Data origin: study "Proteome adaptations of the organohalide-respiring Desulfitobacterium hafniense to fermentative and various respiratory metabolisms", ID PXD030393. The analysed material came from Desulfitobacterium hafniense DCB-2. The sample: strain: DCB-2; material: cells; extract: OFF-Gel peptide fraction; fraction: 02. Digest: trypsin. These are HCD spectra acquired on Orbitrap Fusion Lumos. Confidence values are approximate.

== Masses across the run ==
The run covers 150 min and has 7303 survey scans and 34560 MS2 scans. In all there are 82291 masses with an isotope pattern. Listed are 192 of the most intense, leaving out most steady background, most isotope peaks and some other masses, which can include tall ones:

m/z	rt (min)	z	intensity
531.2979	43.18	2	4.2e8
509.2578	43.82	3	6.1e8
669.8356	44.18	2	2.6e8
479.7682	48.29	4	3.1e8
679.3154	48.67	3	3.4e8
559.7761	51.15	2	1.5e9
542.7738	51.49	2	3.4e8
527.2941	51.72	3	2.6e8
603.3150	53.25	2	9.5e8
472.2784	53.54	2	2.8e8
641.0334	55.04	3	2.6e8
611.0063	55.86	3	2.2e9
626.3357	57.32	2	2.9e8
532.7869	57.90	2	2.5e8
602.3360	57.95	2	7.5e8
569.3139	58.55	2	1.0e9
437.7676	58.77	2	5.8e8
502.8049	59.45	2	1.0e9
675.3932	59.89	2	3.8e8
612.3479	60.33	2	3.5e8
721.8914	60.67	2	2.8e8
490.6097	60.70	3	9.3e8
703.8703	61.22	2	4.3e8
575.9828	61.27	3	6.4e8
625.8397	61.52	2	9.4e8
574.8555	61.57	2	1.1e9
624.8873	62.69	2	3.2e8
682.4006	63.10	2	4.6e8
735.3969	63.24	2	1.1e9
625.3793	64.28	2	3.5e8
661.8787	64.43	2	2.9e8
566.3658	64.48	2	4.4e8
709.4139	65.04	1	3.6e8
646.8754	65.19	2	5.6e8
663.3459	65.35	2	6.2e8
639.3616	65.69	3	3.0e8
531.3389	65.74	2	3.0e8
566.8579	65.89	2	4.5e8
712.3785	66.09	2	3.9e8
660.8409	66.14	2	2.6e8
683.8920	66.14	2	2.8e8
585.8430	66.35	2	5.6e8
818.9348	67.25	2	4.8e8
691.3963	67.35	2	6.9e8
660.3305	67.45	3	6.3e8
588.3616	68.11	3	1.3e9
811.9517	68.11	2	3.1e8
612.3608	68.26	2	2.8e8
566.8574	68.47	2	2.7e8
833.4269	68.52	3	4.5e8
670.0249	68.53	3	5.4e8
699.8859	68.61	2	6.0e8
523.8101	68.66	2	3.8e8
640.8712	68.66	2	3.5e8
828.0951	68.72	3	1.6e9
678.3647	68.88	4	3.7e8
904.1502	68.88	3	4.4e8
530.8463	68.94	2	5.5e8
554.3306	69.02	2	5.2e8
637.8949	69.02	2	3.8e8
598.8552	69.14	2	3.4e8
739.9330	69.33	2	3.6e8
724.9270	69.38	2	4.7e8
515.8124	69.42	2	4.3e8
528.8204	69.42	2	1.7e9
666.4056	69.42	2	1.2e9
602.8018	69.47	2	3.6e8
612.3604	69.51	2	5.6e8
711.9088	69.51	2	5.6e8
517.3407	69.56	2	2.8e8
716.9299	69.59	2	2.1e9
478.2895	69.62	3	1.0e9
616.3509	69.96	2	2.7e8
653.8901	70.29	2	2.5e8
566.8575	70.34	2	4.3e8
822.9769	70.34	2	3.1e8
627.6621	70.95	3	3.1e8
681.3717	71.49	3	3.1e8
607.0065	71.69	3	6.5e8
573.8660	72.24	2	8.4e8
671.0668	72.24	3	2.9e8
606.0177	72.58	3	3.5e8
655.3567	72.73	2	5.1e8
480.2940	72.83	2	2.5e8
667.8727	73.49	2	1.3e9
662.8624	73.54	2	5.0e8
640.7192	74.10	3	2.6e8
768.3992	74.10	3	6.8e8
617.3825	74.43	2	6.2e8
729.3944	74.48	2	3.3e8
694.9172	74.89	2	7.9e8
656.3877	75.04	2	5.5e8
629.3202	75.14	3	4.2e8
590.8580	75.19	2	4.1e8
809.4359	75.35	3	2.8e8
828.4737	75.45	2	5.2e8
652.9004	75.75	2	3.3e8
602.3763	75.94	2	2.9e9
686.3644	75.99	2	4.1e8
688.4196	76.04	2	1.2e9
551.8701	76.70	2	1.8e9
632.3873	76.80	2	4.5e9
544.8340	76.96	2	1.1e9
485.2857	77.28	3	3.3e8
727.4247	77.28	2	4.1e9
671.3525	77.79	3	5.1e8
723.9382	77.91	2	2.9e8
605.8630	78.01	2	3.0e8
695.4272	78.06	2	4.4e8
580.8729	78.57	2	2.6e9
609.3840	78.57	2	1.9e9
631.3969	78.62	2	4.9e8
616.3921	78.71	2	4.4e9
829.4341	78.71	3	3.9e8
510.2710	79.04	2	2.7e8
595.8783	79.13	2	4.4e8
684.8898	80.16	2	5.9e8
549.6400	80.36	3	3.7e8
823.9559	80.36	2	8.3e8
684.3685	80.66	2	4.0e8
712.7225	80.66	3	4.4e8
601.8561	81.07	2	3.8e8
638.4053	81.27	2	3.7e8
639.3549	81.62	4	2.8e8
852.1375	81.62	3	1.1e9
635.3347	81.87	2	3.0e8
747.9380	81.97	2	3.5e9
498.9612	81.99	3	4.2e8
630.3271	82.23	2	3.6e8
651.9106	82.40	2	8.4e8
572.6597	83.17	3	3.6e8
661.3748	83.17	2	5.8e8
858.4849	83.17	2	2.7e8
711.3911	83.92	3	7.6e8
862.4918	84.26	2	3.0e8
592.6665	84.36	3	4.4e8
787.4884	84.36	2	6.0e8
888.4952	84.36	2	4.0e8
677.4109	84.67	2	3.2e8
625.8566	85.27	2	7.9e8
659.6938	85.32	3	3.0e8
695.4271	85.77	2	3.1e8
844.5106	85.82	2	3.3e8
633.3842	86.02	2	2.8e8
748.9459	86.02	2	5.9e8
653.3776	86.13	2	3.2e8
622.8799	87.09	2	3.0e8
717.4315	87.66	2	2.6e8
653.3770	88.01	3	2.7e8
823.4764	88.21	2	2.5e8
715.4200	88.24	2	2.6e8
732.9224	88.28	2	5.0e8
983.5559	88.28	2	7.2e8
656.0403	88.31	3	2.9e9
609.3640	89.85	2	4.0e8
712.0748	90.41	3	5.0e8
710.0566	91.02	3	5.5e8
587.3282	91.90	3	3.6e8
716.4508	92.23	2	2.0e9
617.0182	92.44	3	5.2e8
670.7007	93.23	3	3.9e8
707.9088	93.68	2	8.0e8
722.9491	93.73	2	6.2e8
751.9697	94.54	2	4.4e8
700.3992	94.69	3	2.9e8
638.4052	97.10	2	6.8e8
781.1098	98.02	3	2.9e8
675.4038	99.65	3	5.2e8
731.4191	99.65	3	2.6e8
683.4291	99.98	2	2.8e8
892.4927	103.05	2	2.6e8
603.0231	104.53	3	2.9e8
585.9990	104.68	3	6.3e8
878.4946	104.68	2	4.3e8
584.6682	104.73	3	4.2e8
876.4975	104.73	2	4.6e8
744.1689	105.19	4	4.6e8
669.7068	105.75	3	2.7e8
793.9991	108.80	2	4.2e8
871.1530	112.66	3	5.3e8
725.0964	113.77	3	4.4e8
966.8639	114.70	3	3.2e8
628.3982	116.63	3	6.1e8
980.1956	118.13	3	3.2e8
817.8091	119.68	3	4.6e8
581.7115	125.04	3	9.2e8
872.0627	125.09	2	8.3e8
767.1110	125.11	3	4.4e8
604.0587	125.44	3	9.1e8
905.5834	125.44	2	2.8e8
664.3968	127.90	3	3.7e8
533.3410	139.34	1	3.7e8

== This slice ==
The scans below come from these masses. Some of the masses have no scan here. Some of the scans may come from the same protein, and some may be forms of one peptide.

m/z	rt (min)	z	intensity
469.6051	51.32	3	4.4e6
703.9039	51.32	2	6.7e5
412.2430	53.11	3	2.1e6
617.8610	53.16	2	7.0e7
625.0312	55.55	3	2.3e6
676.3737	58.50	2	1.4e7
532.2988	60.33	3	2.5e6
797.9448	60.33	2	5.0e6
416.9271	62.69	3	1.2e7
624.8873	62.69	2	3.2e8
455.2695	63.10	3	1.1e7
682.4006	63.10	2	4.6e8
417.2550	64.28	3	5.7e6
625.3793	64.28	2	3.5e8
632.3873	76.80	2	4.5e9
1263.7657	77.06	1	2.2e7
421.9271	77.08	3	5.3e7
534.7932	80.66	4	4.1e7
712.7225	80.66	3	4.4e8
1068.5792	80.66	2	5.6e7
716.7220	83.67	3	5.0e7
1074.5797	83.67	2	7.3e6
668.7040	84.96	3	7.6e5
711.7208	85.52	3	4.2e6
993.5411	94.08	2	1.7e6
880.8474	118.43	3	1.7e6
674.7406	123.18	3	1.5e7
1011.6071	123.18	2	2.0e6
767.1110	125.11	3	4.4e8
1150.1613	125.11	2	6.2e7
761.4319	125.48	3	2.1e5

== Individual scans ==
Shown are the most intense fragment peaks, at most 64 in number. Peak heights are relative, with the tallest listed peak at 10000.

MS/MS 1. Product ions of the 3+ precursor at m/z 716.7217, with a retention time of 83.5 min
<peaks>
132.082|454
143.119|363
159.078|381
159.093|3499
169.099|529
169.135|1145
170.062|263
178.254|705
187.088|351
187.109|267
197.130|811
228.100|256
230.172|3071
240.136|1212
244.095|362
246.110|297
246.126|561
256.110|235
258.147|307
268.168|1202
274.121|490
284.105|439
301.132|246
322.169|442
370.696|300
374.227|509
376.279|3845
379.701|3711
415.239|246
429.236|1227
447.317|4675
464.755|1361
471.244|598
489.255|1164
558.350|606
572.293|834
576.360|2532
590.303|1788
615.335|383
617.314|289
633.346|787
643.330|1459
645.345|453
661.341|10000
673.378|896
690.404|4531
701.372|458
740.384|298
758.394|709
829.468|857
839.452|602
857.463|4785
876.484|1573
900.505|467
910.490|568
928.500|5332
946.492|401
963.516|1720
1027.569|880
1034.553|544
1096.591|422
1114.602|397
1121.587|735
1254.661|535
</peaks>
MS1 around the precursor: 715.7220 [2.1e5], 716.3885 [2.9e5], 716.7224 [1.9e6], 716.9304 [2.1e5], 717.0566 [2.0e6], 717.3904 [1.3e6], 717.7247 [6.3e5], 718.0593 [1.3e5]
First choice: unidentified

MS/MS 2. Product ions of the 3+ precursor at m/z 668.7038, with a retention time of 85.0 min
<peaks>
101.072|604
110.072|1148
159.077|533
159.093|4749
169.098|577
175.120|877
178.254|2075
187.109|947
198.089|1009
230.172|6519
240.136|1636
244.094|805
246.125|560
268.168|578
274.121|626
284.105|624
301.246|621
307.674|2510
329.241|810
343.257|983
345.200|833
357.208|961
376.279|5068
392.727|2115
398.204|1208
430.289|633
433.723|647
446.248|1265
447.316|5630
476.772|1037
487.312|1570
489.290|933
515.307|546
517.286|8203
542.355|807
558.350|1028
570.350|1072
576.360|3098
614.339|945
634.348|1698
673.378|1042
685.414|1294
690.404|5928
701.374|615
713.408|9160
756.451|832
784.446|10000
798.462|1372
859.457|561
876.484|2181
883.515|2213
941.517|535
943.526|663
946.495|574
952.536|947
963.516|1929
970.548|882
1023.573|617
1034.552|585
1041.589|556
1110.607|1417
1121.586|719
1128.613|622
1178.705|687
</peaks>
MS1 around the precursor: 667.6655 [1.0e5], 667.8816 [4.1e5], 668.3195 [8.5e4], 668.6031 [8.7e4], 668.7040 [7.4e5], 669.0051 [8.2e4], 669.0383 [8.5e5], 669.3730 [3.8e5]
First choice: [TMT6plex]-DTAPVAVSASWNEAK[TMT6plex] (99%)
From: Putative cell wall binding repeat 2-containing protein (Dhaf_4483, B8FWI6)
Fragment assignments:
784.45,b6
713.41,b5
517.29,b3
230.17,intact tag
690.40,y4
447.32,y2
376.28,y1
159.09,Imm-W
576.36,y3
883.52,b7
876.48,y5
963.52,y6
1110.61,b10-H2O
685.41,a5
446.25,b2
673.38,y4-NH3
558.35,y3-H2O
187.11,int. VS
952.54,b8-H2O
614.34,b4
489.29,a3
970.55,b8
345.20,b1
756.45,a6
244.09,int. NE
1121.59,y8
430.29,y2-NH3
274.12,int. SW
1128.61,b10
1023.57,b9-H2O
1034.55,y7
268.17,int. APV
169.10,int. AP
946.50,y6-NH3
859.46,y5-NH3
246.13,int. SW-CO
1041.59,b9
159.08,int. SA

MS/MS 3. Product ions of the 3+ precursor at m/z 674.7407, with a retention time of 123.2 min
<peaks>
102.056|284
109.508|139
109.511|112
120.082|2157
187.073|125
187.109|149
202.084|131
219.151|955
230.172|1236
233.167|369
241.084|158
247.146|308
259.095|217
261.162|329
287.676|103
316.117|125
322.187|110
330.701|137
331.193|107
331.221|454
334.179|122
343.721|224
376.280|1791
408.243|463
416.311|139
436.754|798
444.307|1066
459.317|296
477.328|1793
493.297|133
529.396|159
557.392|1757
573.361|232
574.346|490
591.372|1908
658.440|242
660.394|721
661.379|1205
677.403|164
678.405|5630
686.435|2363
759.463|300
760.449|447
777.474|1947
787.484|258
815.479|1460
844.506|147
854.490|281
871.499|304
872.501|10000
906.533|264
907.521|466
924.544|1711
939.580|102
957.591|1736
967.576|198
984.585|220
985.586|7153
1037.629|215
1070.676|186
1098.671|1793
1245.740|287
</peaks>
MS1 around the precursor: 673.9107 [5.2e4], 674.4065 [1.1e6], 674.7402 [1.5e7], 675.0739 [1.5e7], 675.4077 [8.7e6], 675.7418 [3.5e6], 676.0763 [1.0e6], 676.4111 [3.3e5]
First choice: [TMT6plex]-TLLEEGLIFVSNTK[TMT6plex] (99%)
From: Putative cell wall binding repeat 2-containing protein (Dhaf_4483, B8FWI6)
Fragment assignments:
872.50,b6
985.59,b7
678.41,y4
686.44,b4
120.08,Imm-F
777.47,y5
591.37,y3
477.33,y2
1098.67,b8
376.28,y1
557.39,b3
957.59,a7
924.54,y6
815.48,b5
230.17,intact tag
661.38,y4-NH3
444.31,b2
219.15,int. FV-CO
660.39,y4-H2O
574.35,y3-NH3
907.52,y6-NH3
331.22,b1
760.45,y5-NH3
233.17,int. IF-CO
261.16,int. IF
247.15,int. FV
759.46,y5-H2O
459.32,y2-H2O
1245.74,b9
102.06,Imm-E
854.49,b6-H2O
906.53,y6-H2O
787.48,a5
658.44,a4
573.36,y3-H2O
259.10,int. EE
1037.63,y7
967.58,b7-H2O
1070.68,a8
529.40,a3
241.08,int. EE-H2O
187.11,int. VS
844.51,a6
416.31,a2
330.70,y4-H2O++
202.08,int. SN
316.12,int. EEG
187.07,int. EG
334.18,int. FVS
331.19,y4-NH3++
287.68,y3-NH3++

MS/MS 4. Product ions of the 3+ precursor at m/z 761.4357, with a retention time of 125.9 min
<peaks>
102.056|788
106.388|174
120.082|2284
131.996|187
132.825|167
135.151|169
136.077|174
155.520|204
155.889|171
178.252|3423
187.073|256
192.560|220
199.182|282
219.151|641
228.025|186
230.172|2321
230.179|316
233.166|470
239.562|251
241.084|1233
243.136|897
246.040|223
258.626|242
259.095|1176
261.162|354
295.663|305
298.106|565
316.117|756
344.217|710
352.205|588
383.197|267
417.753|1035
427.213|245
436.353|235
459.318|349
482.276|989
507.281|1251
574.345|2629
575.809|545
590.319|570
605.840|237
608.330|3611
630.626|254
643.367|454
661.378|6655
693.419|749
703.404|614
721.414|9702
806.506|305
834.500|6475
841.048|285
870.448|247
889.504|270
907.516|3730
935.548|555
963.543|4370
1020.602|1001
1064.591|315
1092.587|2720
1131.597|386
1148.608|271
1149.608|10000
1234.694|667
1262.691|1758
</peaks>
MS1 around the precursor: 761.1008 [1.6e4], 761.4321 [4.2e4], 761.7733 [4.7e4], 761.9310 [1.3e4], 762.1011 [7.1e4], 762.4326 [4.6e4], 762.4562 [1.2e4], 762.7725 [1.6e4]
First choice: [TMT6plex]-NYTLLEEGLIFVSN[Ammonia-loss]TK[TMT6plex] (75%)
From: Putative cell wall binding repeat 2-containing protein (Dhaf_4483, B8FWI6), if the peptide is right
Fragment assignments:
1149.61,b8
721.41,b4
661.38,y4
834.50,b5
963.54,b6
907.52,y6
608.33,b3
1092.59,b7
574.35,y3
230.17,intact tag
120.08,Imm-F
1262.69,b9
507.28,b2
241.08,int. EE-H2O
259.10,int. EE
1020.60,y7
243.14,int. LE
102.06,Imm-E
316.12,int. EEG
693.42,a4
344.22,b1
1234.69,a9
703.40,b4-H2O
590.32,b3-H2O
298.11,int. EEG-H2O
935.55,a6
233.17,int. IF-CO
643.37,y4-H2O
1131.60,b8-H2O
261.16,int. IF
459.32,y2-H2O
1064.59,a7
806.51,a5
889.50,y6-H2O
187.07,int. EG
136.08,Imm-Y

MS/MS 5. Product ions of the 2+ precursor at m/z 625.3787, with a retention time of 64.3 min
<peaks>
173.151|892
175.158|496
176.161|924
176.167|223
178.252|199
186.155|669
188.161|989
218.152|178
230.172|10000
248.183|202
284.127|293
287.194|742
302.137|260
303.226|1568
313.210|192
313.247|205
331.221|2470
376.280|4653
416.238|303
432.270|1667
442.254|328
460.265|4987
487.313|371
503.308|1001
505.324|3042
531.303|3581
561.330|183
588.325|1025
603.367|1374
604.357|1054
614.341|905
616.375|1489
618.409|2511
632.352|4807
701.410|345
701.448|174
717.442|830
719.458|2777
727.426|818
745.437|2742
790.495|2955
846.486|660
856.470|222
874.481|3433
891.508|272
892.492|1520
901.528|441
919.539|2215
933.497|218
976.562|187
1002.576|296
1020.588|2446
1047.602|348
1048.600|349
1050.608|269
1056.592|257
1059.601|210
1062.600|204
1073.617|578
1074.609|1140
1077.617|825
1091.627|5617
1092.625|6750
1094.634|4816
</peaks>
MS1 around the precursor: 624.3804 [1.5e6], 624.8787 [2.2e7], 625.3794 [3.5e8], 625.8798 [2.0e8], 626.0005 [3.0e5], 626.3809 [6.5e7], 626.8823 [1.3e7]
First choice: [TMT6plex]-TEATLQ[Deamidated]K[TMT6plex] (99%)
From: Putative cell wall binding repeat 2-containing protein (Dhaf_4483, B8FWI6)
Fragment assignments:
230.17,intact tag
460.27,b2
632.35,b4
376.28,y1
531.30,b3
874.48,b6
505.32,y2
790.50,y5
719.46,y4
745.44,b5
618.41,y3
331.22,b1
919.54,y6
432.27,a2
303.23,a1
616.38,parent-H2O++
604.36,a4
503.31,a3
614.34,b4-H2O
717.44,a5
727.43,b5-H2O
846.49,a6
901.53,y6-H2O
487.31,y2-H2O
442.25,b2-H2O
284.13,int. EAT-H2O
302.14,int. EAT
856.47,b6-H2O
701.45,y4-H2O

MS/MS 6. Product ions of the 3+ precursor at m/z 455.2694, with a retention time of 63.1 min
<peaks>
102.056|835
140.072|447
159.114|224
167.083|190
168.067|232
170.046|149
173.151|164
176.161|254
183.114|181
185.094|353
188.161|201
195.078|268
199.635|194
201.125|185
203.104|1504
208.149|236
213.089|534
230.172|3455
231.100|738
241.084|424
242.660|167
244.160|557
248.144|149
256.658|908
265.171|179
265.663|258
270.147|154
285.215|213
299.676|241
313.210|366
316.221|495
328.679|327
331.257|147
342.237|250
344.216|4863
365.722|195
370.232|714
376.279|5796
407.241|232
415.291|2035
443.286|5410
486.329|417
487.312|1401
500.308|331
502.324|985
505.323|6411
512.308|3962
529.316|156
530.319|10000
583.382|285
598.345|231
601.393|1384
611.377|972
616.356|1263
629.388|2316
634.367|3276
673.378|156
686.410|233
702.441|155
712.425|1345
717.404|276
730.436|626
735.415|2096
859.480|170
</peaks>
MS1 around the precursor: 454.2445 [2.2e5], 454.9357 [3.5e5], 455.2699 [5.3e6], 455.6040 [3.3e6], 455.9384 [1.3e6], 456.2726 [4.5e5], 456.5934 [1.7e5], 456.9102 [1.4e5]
First choice: [TMT6plex]-NVSVTEQ[Deamidated]K[TMT6plex] (99%)
From: Putative cell wall binding repeat 2-containing protein (Dhaf_4483, B8FWI6)
Fragment assignments:
530.32,b3
505.32,y2
376.28,y1
443.29,b2
344.22,b1
512.31,b3-H2O
230.17,intact tag
634.37,y3
629.39,b4
735.42,y4
415.29,a2
203.10,int. TE-CO
487.31,y2-H2O
601.39,a4
712.43,b5-H2O
616.36,y3-H2O
502.32,a3
611.38,b4-H2O
102.06,Imm-E
231.10,int. TE
730.44,b5
213.09,int. TE-H2O
316.22,a1
717.40,y4-H2O
201.13,int. VT
183.11,int. VT-H2O
859.48,b6
702.44,a5

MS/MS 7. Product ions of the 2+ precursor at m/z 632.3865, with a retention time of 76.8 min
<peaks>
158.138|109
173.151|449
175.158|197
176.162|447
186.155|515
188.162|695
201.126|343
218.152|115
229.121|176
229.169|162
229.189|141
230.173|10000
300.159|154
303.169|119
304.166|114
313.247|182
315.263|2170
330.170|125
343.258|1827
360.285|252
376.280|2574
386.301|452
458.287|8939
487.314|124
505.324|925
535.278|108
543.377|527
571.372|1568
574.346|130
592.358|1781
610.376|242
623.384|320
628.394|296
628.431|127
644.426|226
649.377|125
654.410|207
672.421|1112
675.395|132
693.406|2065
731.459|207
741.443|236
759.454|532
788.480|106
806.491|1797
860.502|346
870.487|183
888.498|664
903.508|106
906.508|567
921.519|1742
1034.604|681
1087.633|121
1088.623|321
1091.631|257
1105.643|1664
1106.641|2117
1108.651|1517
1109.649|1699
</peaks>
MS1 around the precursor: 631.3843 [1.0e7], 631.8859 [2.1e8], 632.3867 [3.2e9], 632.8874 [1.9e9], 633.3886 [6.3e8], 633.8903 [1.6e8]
First choice: [TMT6plex]-IDITSEK[TMT6plex] (99%)
From: Putative cell wall binding repeat 2-containing protein (Dhaf_4483, B8FWI6)
Fragment assignments:
230.17,intact tag
458.29,b2
376.28,y1
315.26,a1
693.41,y4
343.26,b1
806.49,y5
592.36,y3
921.52,y6
571.37,b3
672.42,b4
505.32,y2
888.50,b6
759.45,b5
543.38,a3
860.50,a6
201.13,int. DI-CO
623.38,parent-H2O++
741.44,b5-H2O
644.43,a4
654.41,b4-H2O
731.46,a5
870.49,b6-H2O
229.12,int. DI
675.40,y4-H2O
574.35,y3-H2O
330.17,int. DIT
487.31,y2-H2O
788.48,y5-H2O
903.51,y6-H2O

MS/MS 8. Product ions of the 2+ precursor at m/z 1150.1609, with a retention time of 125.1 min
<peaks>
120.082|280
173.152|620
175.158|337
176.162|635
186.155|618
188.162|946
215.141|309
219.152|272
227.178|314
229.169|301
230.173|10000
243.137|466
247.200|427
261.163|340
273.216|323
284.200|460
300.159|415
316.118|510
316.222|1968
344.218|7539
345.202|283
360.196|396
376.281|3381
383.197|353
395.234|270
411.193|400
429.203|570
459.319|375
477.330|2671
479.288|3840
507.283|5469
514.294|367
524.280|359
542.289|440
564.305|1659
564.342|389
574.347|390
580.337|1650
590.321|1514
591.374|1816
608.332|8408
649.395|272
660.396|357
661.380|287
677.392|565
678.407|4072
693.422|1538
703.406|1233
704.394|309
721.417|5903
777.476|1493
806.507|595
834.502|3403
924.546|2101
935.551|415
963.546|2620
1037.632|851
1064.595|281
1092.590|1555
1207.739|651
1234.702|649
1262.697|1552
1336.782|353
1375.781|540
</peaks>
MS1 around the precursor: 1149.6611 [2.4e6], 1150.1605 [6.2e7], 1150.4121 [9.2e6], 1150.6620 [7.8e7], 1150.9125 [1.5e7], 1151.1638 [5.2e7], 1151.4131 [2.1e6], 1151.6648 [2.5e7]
Compared with scan 3, this peptide measures about 277.11 Da heavier. Recurring here: scan 3's y1, y2, y3, y4, y5, y6 and y7. Moved by the same mass: scan 3's b1 to 608.33 (b3 here), b2 to 721.42 (b4 here), b3 to 834.50 (b5 here), b4 to 963.55 (b6 here), b5 to 1092.59 (b7 here).
First choice: [TMT6plex]-NYTLLEEGLIFVSNTK[TMT6plex] (99%)
From: Putative cell wall binding repeat 2-containing protein (Dhaf_4483, B8FWI6)
Fragment assignments:
230.17,intact tag
608.33,b3
344.22,b1
721.42,b4
507.28,b2
678.41,y4
479.29,a2
834.50,b5
376.28,y1
477.33,y2
963.55,b6
924.55,y6
316.22,a1
591.37,y3
580.34,a3
1092.59,b7
1262.70,b9
693.42,a4
590.32,b3-H2O
777.48,y5
703.41,b4-H2O
1037.63,y7
1207.74,y9
1234.70,a9
806.51,a5
429.20,int. LEEG
1375.78,b10
316.12,int. EEG
243.14,int. LE
284.20,int. GLI
935.55,a6
300.16,int. EGL
574.35,y3-NH3
459.32,y2-H2O
660.40,y4-H2O
1336.78,y10
261.16,int. IF
227.18,int. LL
215.14,int. TL
704.39,b4-NH3
661.38,y4-NH3
1064.60,a7
120.08,Imm-F

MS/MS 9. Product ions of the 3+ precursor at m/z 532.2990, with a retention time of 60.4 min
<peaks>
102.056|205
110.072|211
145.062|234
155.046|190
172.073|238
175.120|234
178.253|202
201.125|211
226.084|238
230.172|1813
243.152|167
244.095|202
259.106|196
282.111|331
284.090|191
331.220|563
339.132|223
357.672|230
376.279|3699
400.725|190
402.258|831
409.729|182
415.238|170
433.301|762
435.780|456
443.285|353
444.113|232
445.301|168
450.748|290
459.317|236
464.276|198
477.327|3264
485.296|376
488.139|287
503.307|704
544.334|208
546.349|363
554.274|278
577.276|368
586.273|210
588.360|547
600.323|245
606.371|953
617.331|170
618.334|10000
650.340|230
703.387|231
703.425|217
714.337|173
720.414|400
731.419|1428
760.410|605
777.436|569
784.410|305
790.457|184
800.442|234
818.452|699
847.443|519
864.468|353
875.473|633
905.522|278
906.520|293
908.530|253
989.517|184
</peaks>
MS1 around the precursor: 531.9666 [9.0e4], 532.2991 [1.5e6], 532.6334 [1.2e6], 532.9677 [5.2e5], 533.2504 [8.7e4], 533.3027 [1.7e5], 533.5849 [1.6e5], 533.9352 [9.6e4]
First choice: [TMT6plex]-TATDISGNETK[TMT6plex] (99%)
From: Putative cell wall binding repeat 2-containing protein (Dhaf_4483, B8FWI6)
Fragment assignments:
618.33,b4
376.28,y1
477.33,y2
230.17,intact tag
731.42,b5
606.37,y3
402.26,b2
503.31,b3
818.45,b6
875.47,b7
760.41,y5-NH3
777.44,y5
331.22,b1
588.36,y3-H2O
847.44,y6-NH3
720.41,y4
485.30,b3-H2O
864.47,y6
600.32,b4-H2O
172.07,int. GN
226.08,int. NE-H2O
459.32,y2-H2O
145.06,int. SG
800.44,b6-H2O
703.39,y4-NH3
703.43,a5
201.13,int. IS
102.06,Imm-E
244.10,int. NE
259.11,int. SGN
790.46,a6
989.52,b8

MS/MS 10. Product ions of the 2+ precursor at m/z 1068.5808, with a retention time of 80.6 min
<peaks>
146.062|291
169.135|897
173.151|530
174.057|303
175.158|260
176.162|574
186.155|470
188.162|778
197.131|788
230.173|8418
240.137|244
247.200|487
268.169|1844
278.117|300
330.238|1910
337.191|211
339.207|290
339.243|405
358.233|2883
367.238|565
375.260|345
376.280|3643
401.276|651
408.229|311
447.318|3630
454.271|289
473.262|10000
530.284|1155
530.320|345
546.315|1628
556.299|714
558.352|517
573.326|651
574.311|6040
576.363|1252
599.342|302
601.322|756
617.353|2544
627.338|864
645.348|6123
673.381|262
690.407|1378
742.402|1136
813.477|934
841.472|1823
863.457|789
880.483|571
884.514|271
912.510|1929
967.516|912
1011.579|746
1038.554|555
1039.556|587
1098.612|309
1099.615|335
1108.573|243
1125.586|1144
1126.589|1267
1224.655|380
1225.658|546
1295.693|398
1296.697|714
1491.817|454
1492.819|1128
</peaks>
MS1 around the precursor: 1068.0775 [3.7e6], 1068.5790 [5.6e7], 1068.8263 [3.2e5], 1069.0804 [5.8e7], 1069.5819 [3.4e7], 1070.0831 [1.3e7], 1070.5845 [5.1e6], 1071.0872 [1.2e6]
Against scan 2, the neutral mass is about 132.06 Da heavier. Shared peaks include that scan's y1, y2, y3 and y4.
First choice: [TMT6plex]-QDTAPVAVSASW[Trp->Kynurenin]NEAK[TMT6plex] (90%)
From: Putative cell wall binding repeat 2-containing protein (Dhaf_4483, B8FWI6)
Fragment assignments:
473.26,b2
230.17,intact tag
645.35,b4
574.31,b3
376.28,y1
447.32,y2
358.23,b1
617.35,a4
912.51,b7
330.24,a1
268.17,int. APV
841.47,b6
546.32,a3
690.41,y4
1126.59,y8 M+1
576.36,y3
1125.59,y8
742.40,b5
813.48,a6
967.52,y6
169.14,int. PV-CO
627.34,b4-H2O
863.46,y5-NH3
197.13,int. PV
1011.58,b8
556.30,b3-H2O
1039.56,y7 M+1
880.48,y5
367.24,int. PVAV
1038.55,y7
1225.66,y9 M+1
558.35,y3-H2O
1491.82,y12
1295.69,y10
1224.66,y9
1099.62,b9 M+1
1098.61,b9
278.12,int. SW[Trp->Kynurenin]
339.21,int. APVA
454.27,int. PVAVS
884.51,a7
673.38,y4-NH3

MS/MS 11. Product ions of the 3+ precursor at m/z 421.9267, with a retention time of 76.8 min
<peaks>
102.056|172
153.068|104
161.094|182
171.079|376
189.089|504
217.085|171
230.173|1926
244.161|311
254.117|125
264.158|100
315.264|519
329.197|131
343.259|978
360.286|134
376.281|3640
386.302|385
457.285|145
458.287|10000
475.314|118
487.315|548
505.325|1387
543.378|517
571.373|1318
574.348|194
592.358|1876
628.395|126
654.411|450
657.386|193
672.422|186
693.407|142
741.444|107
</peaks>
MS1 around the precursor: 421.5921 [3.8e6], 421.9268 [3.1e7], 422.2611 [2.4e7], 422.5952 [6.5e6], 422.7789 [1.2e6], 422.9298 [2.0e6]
Same neutral mass as scan 7, in a different charge state and at about the same time. Shared peaks include scan 7's b1, b2, b3, b4, y1, y2, y3 and y4.
First choice: [TMT6plex]-IDITSEK[TMT6plex] (99%)
From: Putative cell wall binding repeat 2-containing protein (Dhaf_4483, B8FWI6)
Fragment assignments:
458.29,b2
376.28,y1
230.17,intact tag
592.36,y3
505.33,y2
571.37,b3
343.26,b1
487.32,y2-H2O
315.26,a1
543.38,a3
189.09,int. TS
654.41,b4-H2O
171.08,int. TS-H2O
244.16,y2-H2O++
574.35,y3-H2O
672.42,b4
161.09,int. TS-CO
102.06,Imm-E
217.09,int. SE
693.41,y4
741.44,b5-H2O

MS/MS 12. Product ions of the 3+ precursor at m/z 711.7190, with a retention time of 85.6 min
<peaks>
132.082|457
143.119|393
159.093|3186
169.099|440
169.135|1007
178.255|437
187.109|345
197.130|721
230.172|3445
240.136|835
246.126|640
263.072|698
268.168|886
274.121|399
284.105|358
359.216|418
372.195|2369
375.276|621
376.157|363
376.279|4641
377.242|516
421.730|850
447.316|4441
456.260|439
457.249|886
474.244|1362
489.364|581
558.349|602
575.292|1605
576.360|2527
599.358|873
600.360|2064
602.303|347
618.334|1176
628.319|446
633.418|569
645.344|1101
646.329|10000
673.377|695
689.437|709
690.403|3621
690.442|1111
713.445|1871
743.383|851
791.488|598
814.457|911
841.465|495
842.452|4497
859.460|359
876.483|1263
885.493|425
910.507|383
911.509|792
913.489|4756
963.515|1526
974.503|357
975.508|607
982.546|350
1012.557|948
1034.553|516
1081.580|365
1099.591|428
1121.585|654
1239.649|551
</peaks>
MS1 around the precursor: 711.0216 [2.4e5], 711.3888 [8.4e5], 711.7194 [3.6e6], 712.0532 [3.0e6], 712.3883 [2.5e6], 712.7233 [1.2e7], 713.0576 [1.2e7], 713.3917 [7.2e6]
Against scan 10, the neutral mass is about 3.01 Da lighter. The peaks in common include that scan's y1, y2, y3 and y4.
First choice: [TMT6plex]-Q[Deamidated]DTAPVAVSASWNEAK[TMT6plex] (99%)
From: Putative cell wall binding repeat 2-containing protein (Dhaf_4483, B8FWI6)
Fragment assignments:
646.33,b4
913.49,b7
376.28,y1
842.45,b6
447.32,y2
690.40,y4
230.17,intact tag
159.09,Imm-W
576.36,y3
575.29,b3
963.52,y6
474.24,b2
876.48,y5
618.33,a4
169.14,int. PV-CO
1012.56,b8
814.46,a6
268.17,int. APV
743.38,b5
197.13,int. PV
673.38,y4-NH3
1121.59,y8
246.13,int. SW-CO
558.35,y3-H2O
1239.65,b11-H2O
1034.55,y7
628.32,b4-H2O
169.10,int. AP
1099.59,b9
885.49,a7
359.22,b1
274.12,int. SW
1081.58,b9-H2O
859.46,y5-NH3
187.11,int. VS

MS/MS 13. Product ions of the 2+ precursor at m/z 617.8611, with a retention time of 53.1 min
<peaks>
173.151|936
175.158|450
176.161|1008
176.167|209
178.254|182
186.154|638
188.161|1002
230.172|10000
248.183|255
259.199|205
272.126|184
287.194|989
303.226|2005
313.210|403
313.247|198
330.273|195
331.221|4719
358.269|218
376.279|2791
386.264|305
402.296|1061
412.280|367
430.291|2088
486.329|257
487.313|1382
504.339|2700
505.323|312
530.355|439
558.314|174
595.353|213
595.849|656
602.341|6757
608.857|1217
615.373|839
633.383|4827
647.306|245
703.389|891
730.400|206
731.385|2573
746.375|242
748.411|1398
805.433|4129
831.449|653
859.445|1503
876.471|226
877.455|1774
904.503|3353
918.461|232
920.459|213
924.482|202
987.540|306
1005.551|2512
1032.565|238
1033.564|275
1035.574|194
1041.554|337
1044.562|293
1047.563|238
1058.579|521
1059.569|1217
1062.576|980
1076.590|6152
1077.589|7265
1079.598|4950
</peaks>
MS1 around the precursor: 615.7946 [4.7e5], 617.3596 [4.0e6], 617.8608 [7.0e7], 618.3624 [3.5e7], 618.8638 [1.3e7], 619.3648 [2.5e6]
First choice: [TMT6plex]-TVGDEQK[TMT6plex] (99%)
From: Putative cell wall binding repeat 2-containing protein (Dhaf_4483, B8FWI6)
Fragment assignments:
230.17,intact tag
602.34,b4
633.38,y3
331.22,b1
805.43,y5
904.50,y6
376.28,y1
504.34,y2
731.39,b5
430.29,b2
303.23,a1
859.45,b6
748.41,y4
487.31,b3
608.86,parent-H2O++
402.30,a2
703.39,a5
615.37,y3-H2O
831.45,a6
412.28,b2-H2O
486.33,y2-H2O
358.27,y1-H2O
730.40,y4-H2O
272.13,int. VGD

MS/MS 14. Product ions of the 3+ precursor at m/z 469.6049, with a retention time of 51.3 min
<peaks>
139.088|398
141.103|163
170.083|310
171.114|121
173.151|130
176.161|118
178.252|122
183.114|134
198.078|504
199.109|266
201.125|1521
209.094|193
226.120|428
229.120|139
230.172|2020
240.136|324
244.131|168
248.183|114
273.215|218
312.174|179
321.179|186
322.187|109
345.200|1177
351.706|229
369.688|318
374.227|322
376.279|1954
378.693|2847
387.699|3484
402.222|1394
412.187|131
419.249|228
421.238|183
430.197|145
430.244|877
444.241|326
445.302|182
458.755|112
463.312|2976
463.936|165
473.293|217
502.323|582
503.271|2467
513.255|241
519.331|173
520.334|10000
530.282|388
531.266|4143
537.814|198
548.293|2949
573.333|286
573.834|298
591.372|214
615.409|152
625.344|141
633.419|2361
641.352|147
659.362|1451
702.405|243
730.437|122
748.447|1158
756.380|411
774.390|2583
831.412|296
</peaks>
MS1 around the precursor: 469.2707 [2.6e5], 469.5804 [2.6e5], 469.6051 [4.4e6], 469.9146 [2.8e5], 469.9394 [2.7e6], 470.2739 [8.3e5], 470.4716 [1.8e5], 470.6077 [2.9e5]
First choice: DGEK[TMT6plex]DLGSK[TMT6plex] (99%)
From: Putative cell wall binding repeat 2-containing protein (Dhaf_4483, B8FWI6)
Fragment assignments:
520.33,y3
387.70,b5++
463.31,y2
378.69,b5-H2O++
774.39,b5
633.42,y4
230.17,intact tag
376.28,y1
201.13,int. DL-CO
659.36,b4
748.45,y5
502.32,y3-H2O
756.38,b5-H2O
444.24,b6++
321.18,b4-H2O++
445.30,y2-H2O
615.41,y4-H2O
641.35,b4-H2O
229.12,int. DL
730.44,y5-H2O
171.11,int. LG

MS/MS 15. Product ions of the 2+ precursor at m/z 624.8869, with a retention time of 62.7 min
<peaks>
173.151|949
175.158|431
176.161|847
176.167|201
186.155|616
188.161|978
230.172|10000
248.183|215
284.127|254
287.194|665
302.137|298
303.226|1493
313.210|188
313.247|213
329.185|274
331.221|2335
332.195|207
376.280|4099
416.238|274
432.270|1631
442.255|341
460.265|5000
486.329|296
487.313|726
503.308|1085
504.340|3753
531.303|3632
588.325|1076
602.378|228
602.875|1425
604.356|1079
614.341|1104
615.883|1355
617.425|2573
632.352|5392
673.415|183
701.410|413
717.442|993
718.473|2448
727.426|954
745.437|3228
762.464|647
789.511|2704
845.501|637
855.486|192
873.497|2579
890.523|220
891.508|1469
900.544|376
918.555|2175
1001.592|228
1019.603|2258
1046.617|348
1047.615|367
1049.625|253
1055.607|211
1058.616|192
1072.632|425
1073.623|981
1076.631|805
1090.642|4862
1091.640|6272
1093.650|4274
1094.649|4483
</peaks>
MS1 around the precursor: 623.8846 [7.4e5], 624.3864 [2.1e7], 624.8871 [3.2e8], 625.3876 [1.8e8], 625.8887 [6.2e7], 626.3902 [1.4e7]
Relative to scan 5, the neutral mass is about 0.98 Da lighter. The peaks in common include that scan's b1, b2, b3, b4, b5 and y1. Shifted by that mass: scan 5's b6 to 873.50, y2 to 504.34, y3 to 617.43, y4 to 718.47, y5 to 789.51.
First choice: [TMT6plex]-TEATLQK[TMT6plex] (99%)
From: Putative cell wall binding repeat 2-containing protein (Dhaf_4483, B8FWI6)
Fragment assignments:
230.17,intact tag
632.35,b4
460.27,b2
376.28,y1
504.34,y2
531.30,b3
745.44,b5
789.51,y5
873.50,b6
617.43,y3
718.47,y4
331.22,b1
918.56,y6
432.27,a2
303.23,a1
615.88,parent-H2O++
614.34,b4-H2O
503.31,a3
604.36,a4
717.44,a5
727.43,b5-H2O
487.31,y2-NH3
845.50,a6
900.54,y6-H2O
442.26,b2-H2O
302.14,int. EAT
486.33,y2-H2O
284.13,int. EAT-H2O
855.49,b6-H2O

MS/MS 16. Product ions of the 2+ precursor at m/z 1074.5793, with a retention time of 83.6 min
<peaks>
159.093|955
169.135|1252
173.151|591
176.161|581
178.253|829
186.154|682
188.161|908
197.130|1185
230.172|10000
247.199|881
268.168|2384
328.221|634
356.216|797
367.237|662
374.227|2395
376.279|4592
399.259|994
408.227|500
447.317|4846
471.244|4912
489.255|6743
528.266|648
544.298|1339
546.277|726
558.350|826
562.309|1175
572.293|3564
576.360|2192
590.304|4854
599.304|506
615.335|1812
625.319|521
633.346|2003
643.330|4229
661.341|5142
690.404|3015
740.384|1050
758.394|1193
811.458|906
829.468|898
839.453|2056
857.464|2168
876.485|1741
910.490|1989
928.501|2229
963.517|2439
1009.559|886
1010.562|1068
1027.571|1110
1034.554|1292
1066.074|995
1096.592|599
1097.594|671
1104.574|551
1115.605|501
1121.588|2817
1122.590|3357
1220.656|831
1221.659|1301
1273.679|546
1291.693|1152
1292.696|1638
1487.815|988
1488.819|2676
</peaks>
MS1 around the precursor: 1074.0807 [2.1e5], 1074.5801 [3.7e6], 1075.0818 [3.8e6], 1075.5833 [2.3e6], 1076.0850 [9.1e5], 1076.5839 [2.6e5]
First choice: none found

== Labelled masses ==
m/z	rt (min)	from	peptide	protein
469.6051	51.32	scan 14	DGEK[TMT6plex]DLGSK[TMT6plex]	Putative cell wall binding repeat 2-containing protein (B8FWI6)
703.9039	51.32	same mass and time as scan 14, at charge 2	DGEK[TMT6plex]DLGSK[TMT6plex]	Putative cell wall binding repeat 2-containing protein (B8FWI6)
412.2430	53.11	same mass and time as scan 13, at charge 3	[TMT6plex]-TVGDEQK[TMT6plex]	Putative cell wall binding repeat 2-containing protein (B8FWI6)
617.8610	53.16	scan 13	[TMT6plex]-TVGDEQK[TMT6plex]	Putative cell wall binding repeat 2-containing protein (B8FWI6)
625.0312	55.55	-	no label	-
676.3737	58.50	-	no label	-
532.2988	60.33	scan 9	[TMT6plex]-TATDISGNETK[TMT6plex]	Putative cell wall binding repeat 2-containing protein (B8FWI6)
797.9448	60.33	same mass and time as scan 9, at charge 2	[TMT6plex]-TATDISGNETK[TMT6plex]	Putative cell wall binding repeat 2-containing protein (B8FWI6)
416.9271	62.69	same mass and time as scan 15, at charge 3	[TMT6plex]-TEATLQK[TMT6plex]	Putative cell wall binding repeat 2-containing protein (B8FWI6)
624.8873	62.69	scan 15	[TMT6plex]-TEATLQK[TMT6plex]	Putative cell wall binding repeat 2-containing protein (B8FWI6)
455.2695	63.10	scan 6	[TMT6plex]-NVSVTEQ[Deamidated]K[TMT6plex]	Putative cell wall binding repeat 2-containing protein (B8FWI6)
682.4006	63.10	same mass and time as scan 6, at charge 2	[TMT6plex]-NVSVTEQ[Deamidated]K[TMT6plex]	Putative cell wall binding repeat 2-containing protein (B8FWI6)
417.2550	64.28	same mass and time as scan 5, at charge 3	[TMT6plex]-TEATLQ[Deamidated]K[TMT6plex]	Putative cell wall binding repeat 2-containing protein (B8FWI6)
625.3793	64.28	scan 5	[TMT6plex]-TEATLQ[Deamidated]K[TMT6plex]	Putative cell wall binding repeat 2-containing protein (B8FWI6)
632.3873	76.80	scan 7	[TMT6plex]-IDITSEK[TMT6plex]	Putative cell wall binding repeat 2-containing protein (B8FWI6)
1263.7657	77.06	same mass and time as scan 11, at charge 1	[TMT6plex]-IDITSEK[TMT6plex]	Putative cell wall binding repeat 2-containing protein (B8FWI6)
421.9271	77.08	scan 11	[TMT6plex]-IDITSEK[TMT6plex]	Putative cell wall binding repeat 2-containing protein (B8FWI6)
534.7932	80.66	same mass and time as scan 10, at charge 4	[TMT6plex]-QDTAPVAVSASW[Trp->Kynurenin]NEAK[TMT6plex]	Putative cell wall binding repeat 2-containing protein (B8FWI6)
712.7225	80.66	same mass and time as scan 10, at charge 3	[TMT6plex]-QDTAPVAVSASW[Trp->Kynurenin]NEAK[TMT6plex]	Putative cell wall binding repeat 2-containing protein (B8FWI6)
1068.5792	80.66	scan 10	[TMT6plex]-QDTAPVAVSASW[Trp->Kynurenin]NEAK[TMT6plex]	Putative cell wall binding repeat 2-containing protein (B8FWI6)
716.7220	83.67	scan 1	no label	-
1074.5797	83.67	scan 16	no label	-
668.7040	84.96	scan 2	[TMT6plex]-DTAPVAVSASWNEAK[TMT6plex]	Putative cell wall binding repeat 2-containing protein (B8FWI6)
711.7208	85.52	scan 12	[TMT6plex]-Q[Deamidated]DTAPVAVSASWNEAK[TMT6plex]	Putative cell wall binding repeat 2-containing protein (B8FWI6)
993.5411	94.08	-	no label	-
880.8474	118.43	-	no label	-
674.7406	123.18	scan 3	[TMT6plex]-TLLEEGLIFVSNTK[TMT6plex]	Putative cell wall binding repeat 2-containing protein (B8FWI6)
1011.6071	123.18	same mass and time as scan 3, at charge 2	[TMT6plex]-TLLEEGLIFVSNTK[TMT6plex]	Putative cell wall binding repeat 2-containing protein (B8FWI6)
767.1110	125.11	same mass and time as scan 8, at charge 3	[TMT6plex]-NYTLLEEGLIFVSNTK[TMT6plex]	Putative cell wall binding repeat 2-containing protein (B8FWI6)
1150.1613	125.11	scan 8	[TMT6plex]-NYTLLEEGLIFVSNTK[TMT6plex]	Putative cell wall binding repeat 2-containing protein (B8FWI6)
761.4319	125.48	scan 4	[TMT6plex]-NYTLLEEGLIFVSN[Ammonia-loss]TK[TMT6plex] (uncertain)	Putative cell wall binding repeat 2-containing protein (B8FWI6), if the peptide is right

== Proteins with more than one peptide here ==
- Scans 2, 3, 5, 6, 7, 8, 9, 10, 11, 12, 13, 14 and 15: 10 peptides of Putative cell wall binding repeat 2-containing protein (Dhaf_4483, B8FWI6). These scans cover residues 343-365, 380-396, 400-406, 413-419 and 530-556 of its 1135 residues. Scan 4 may belong here too.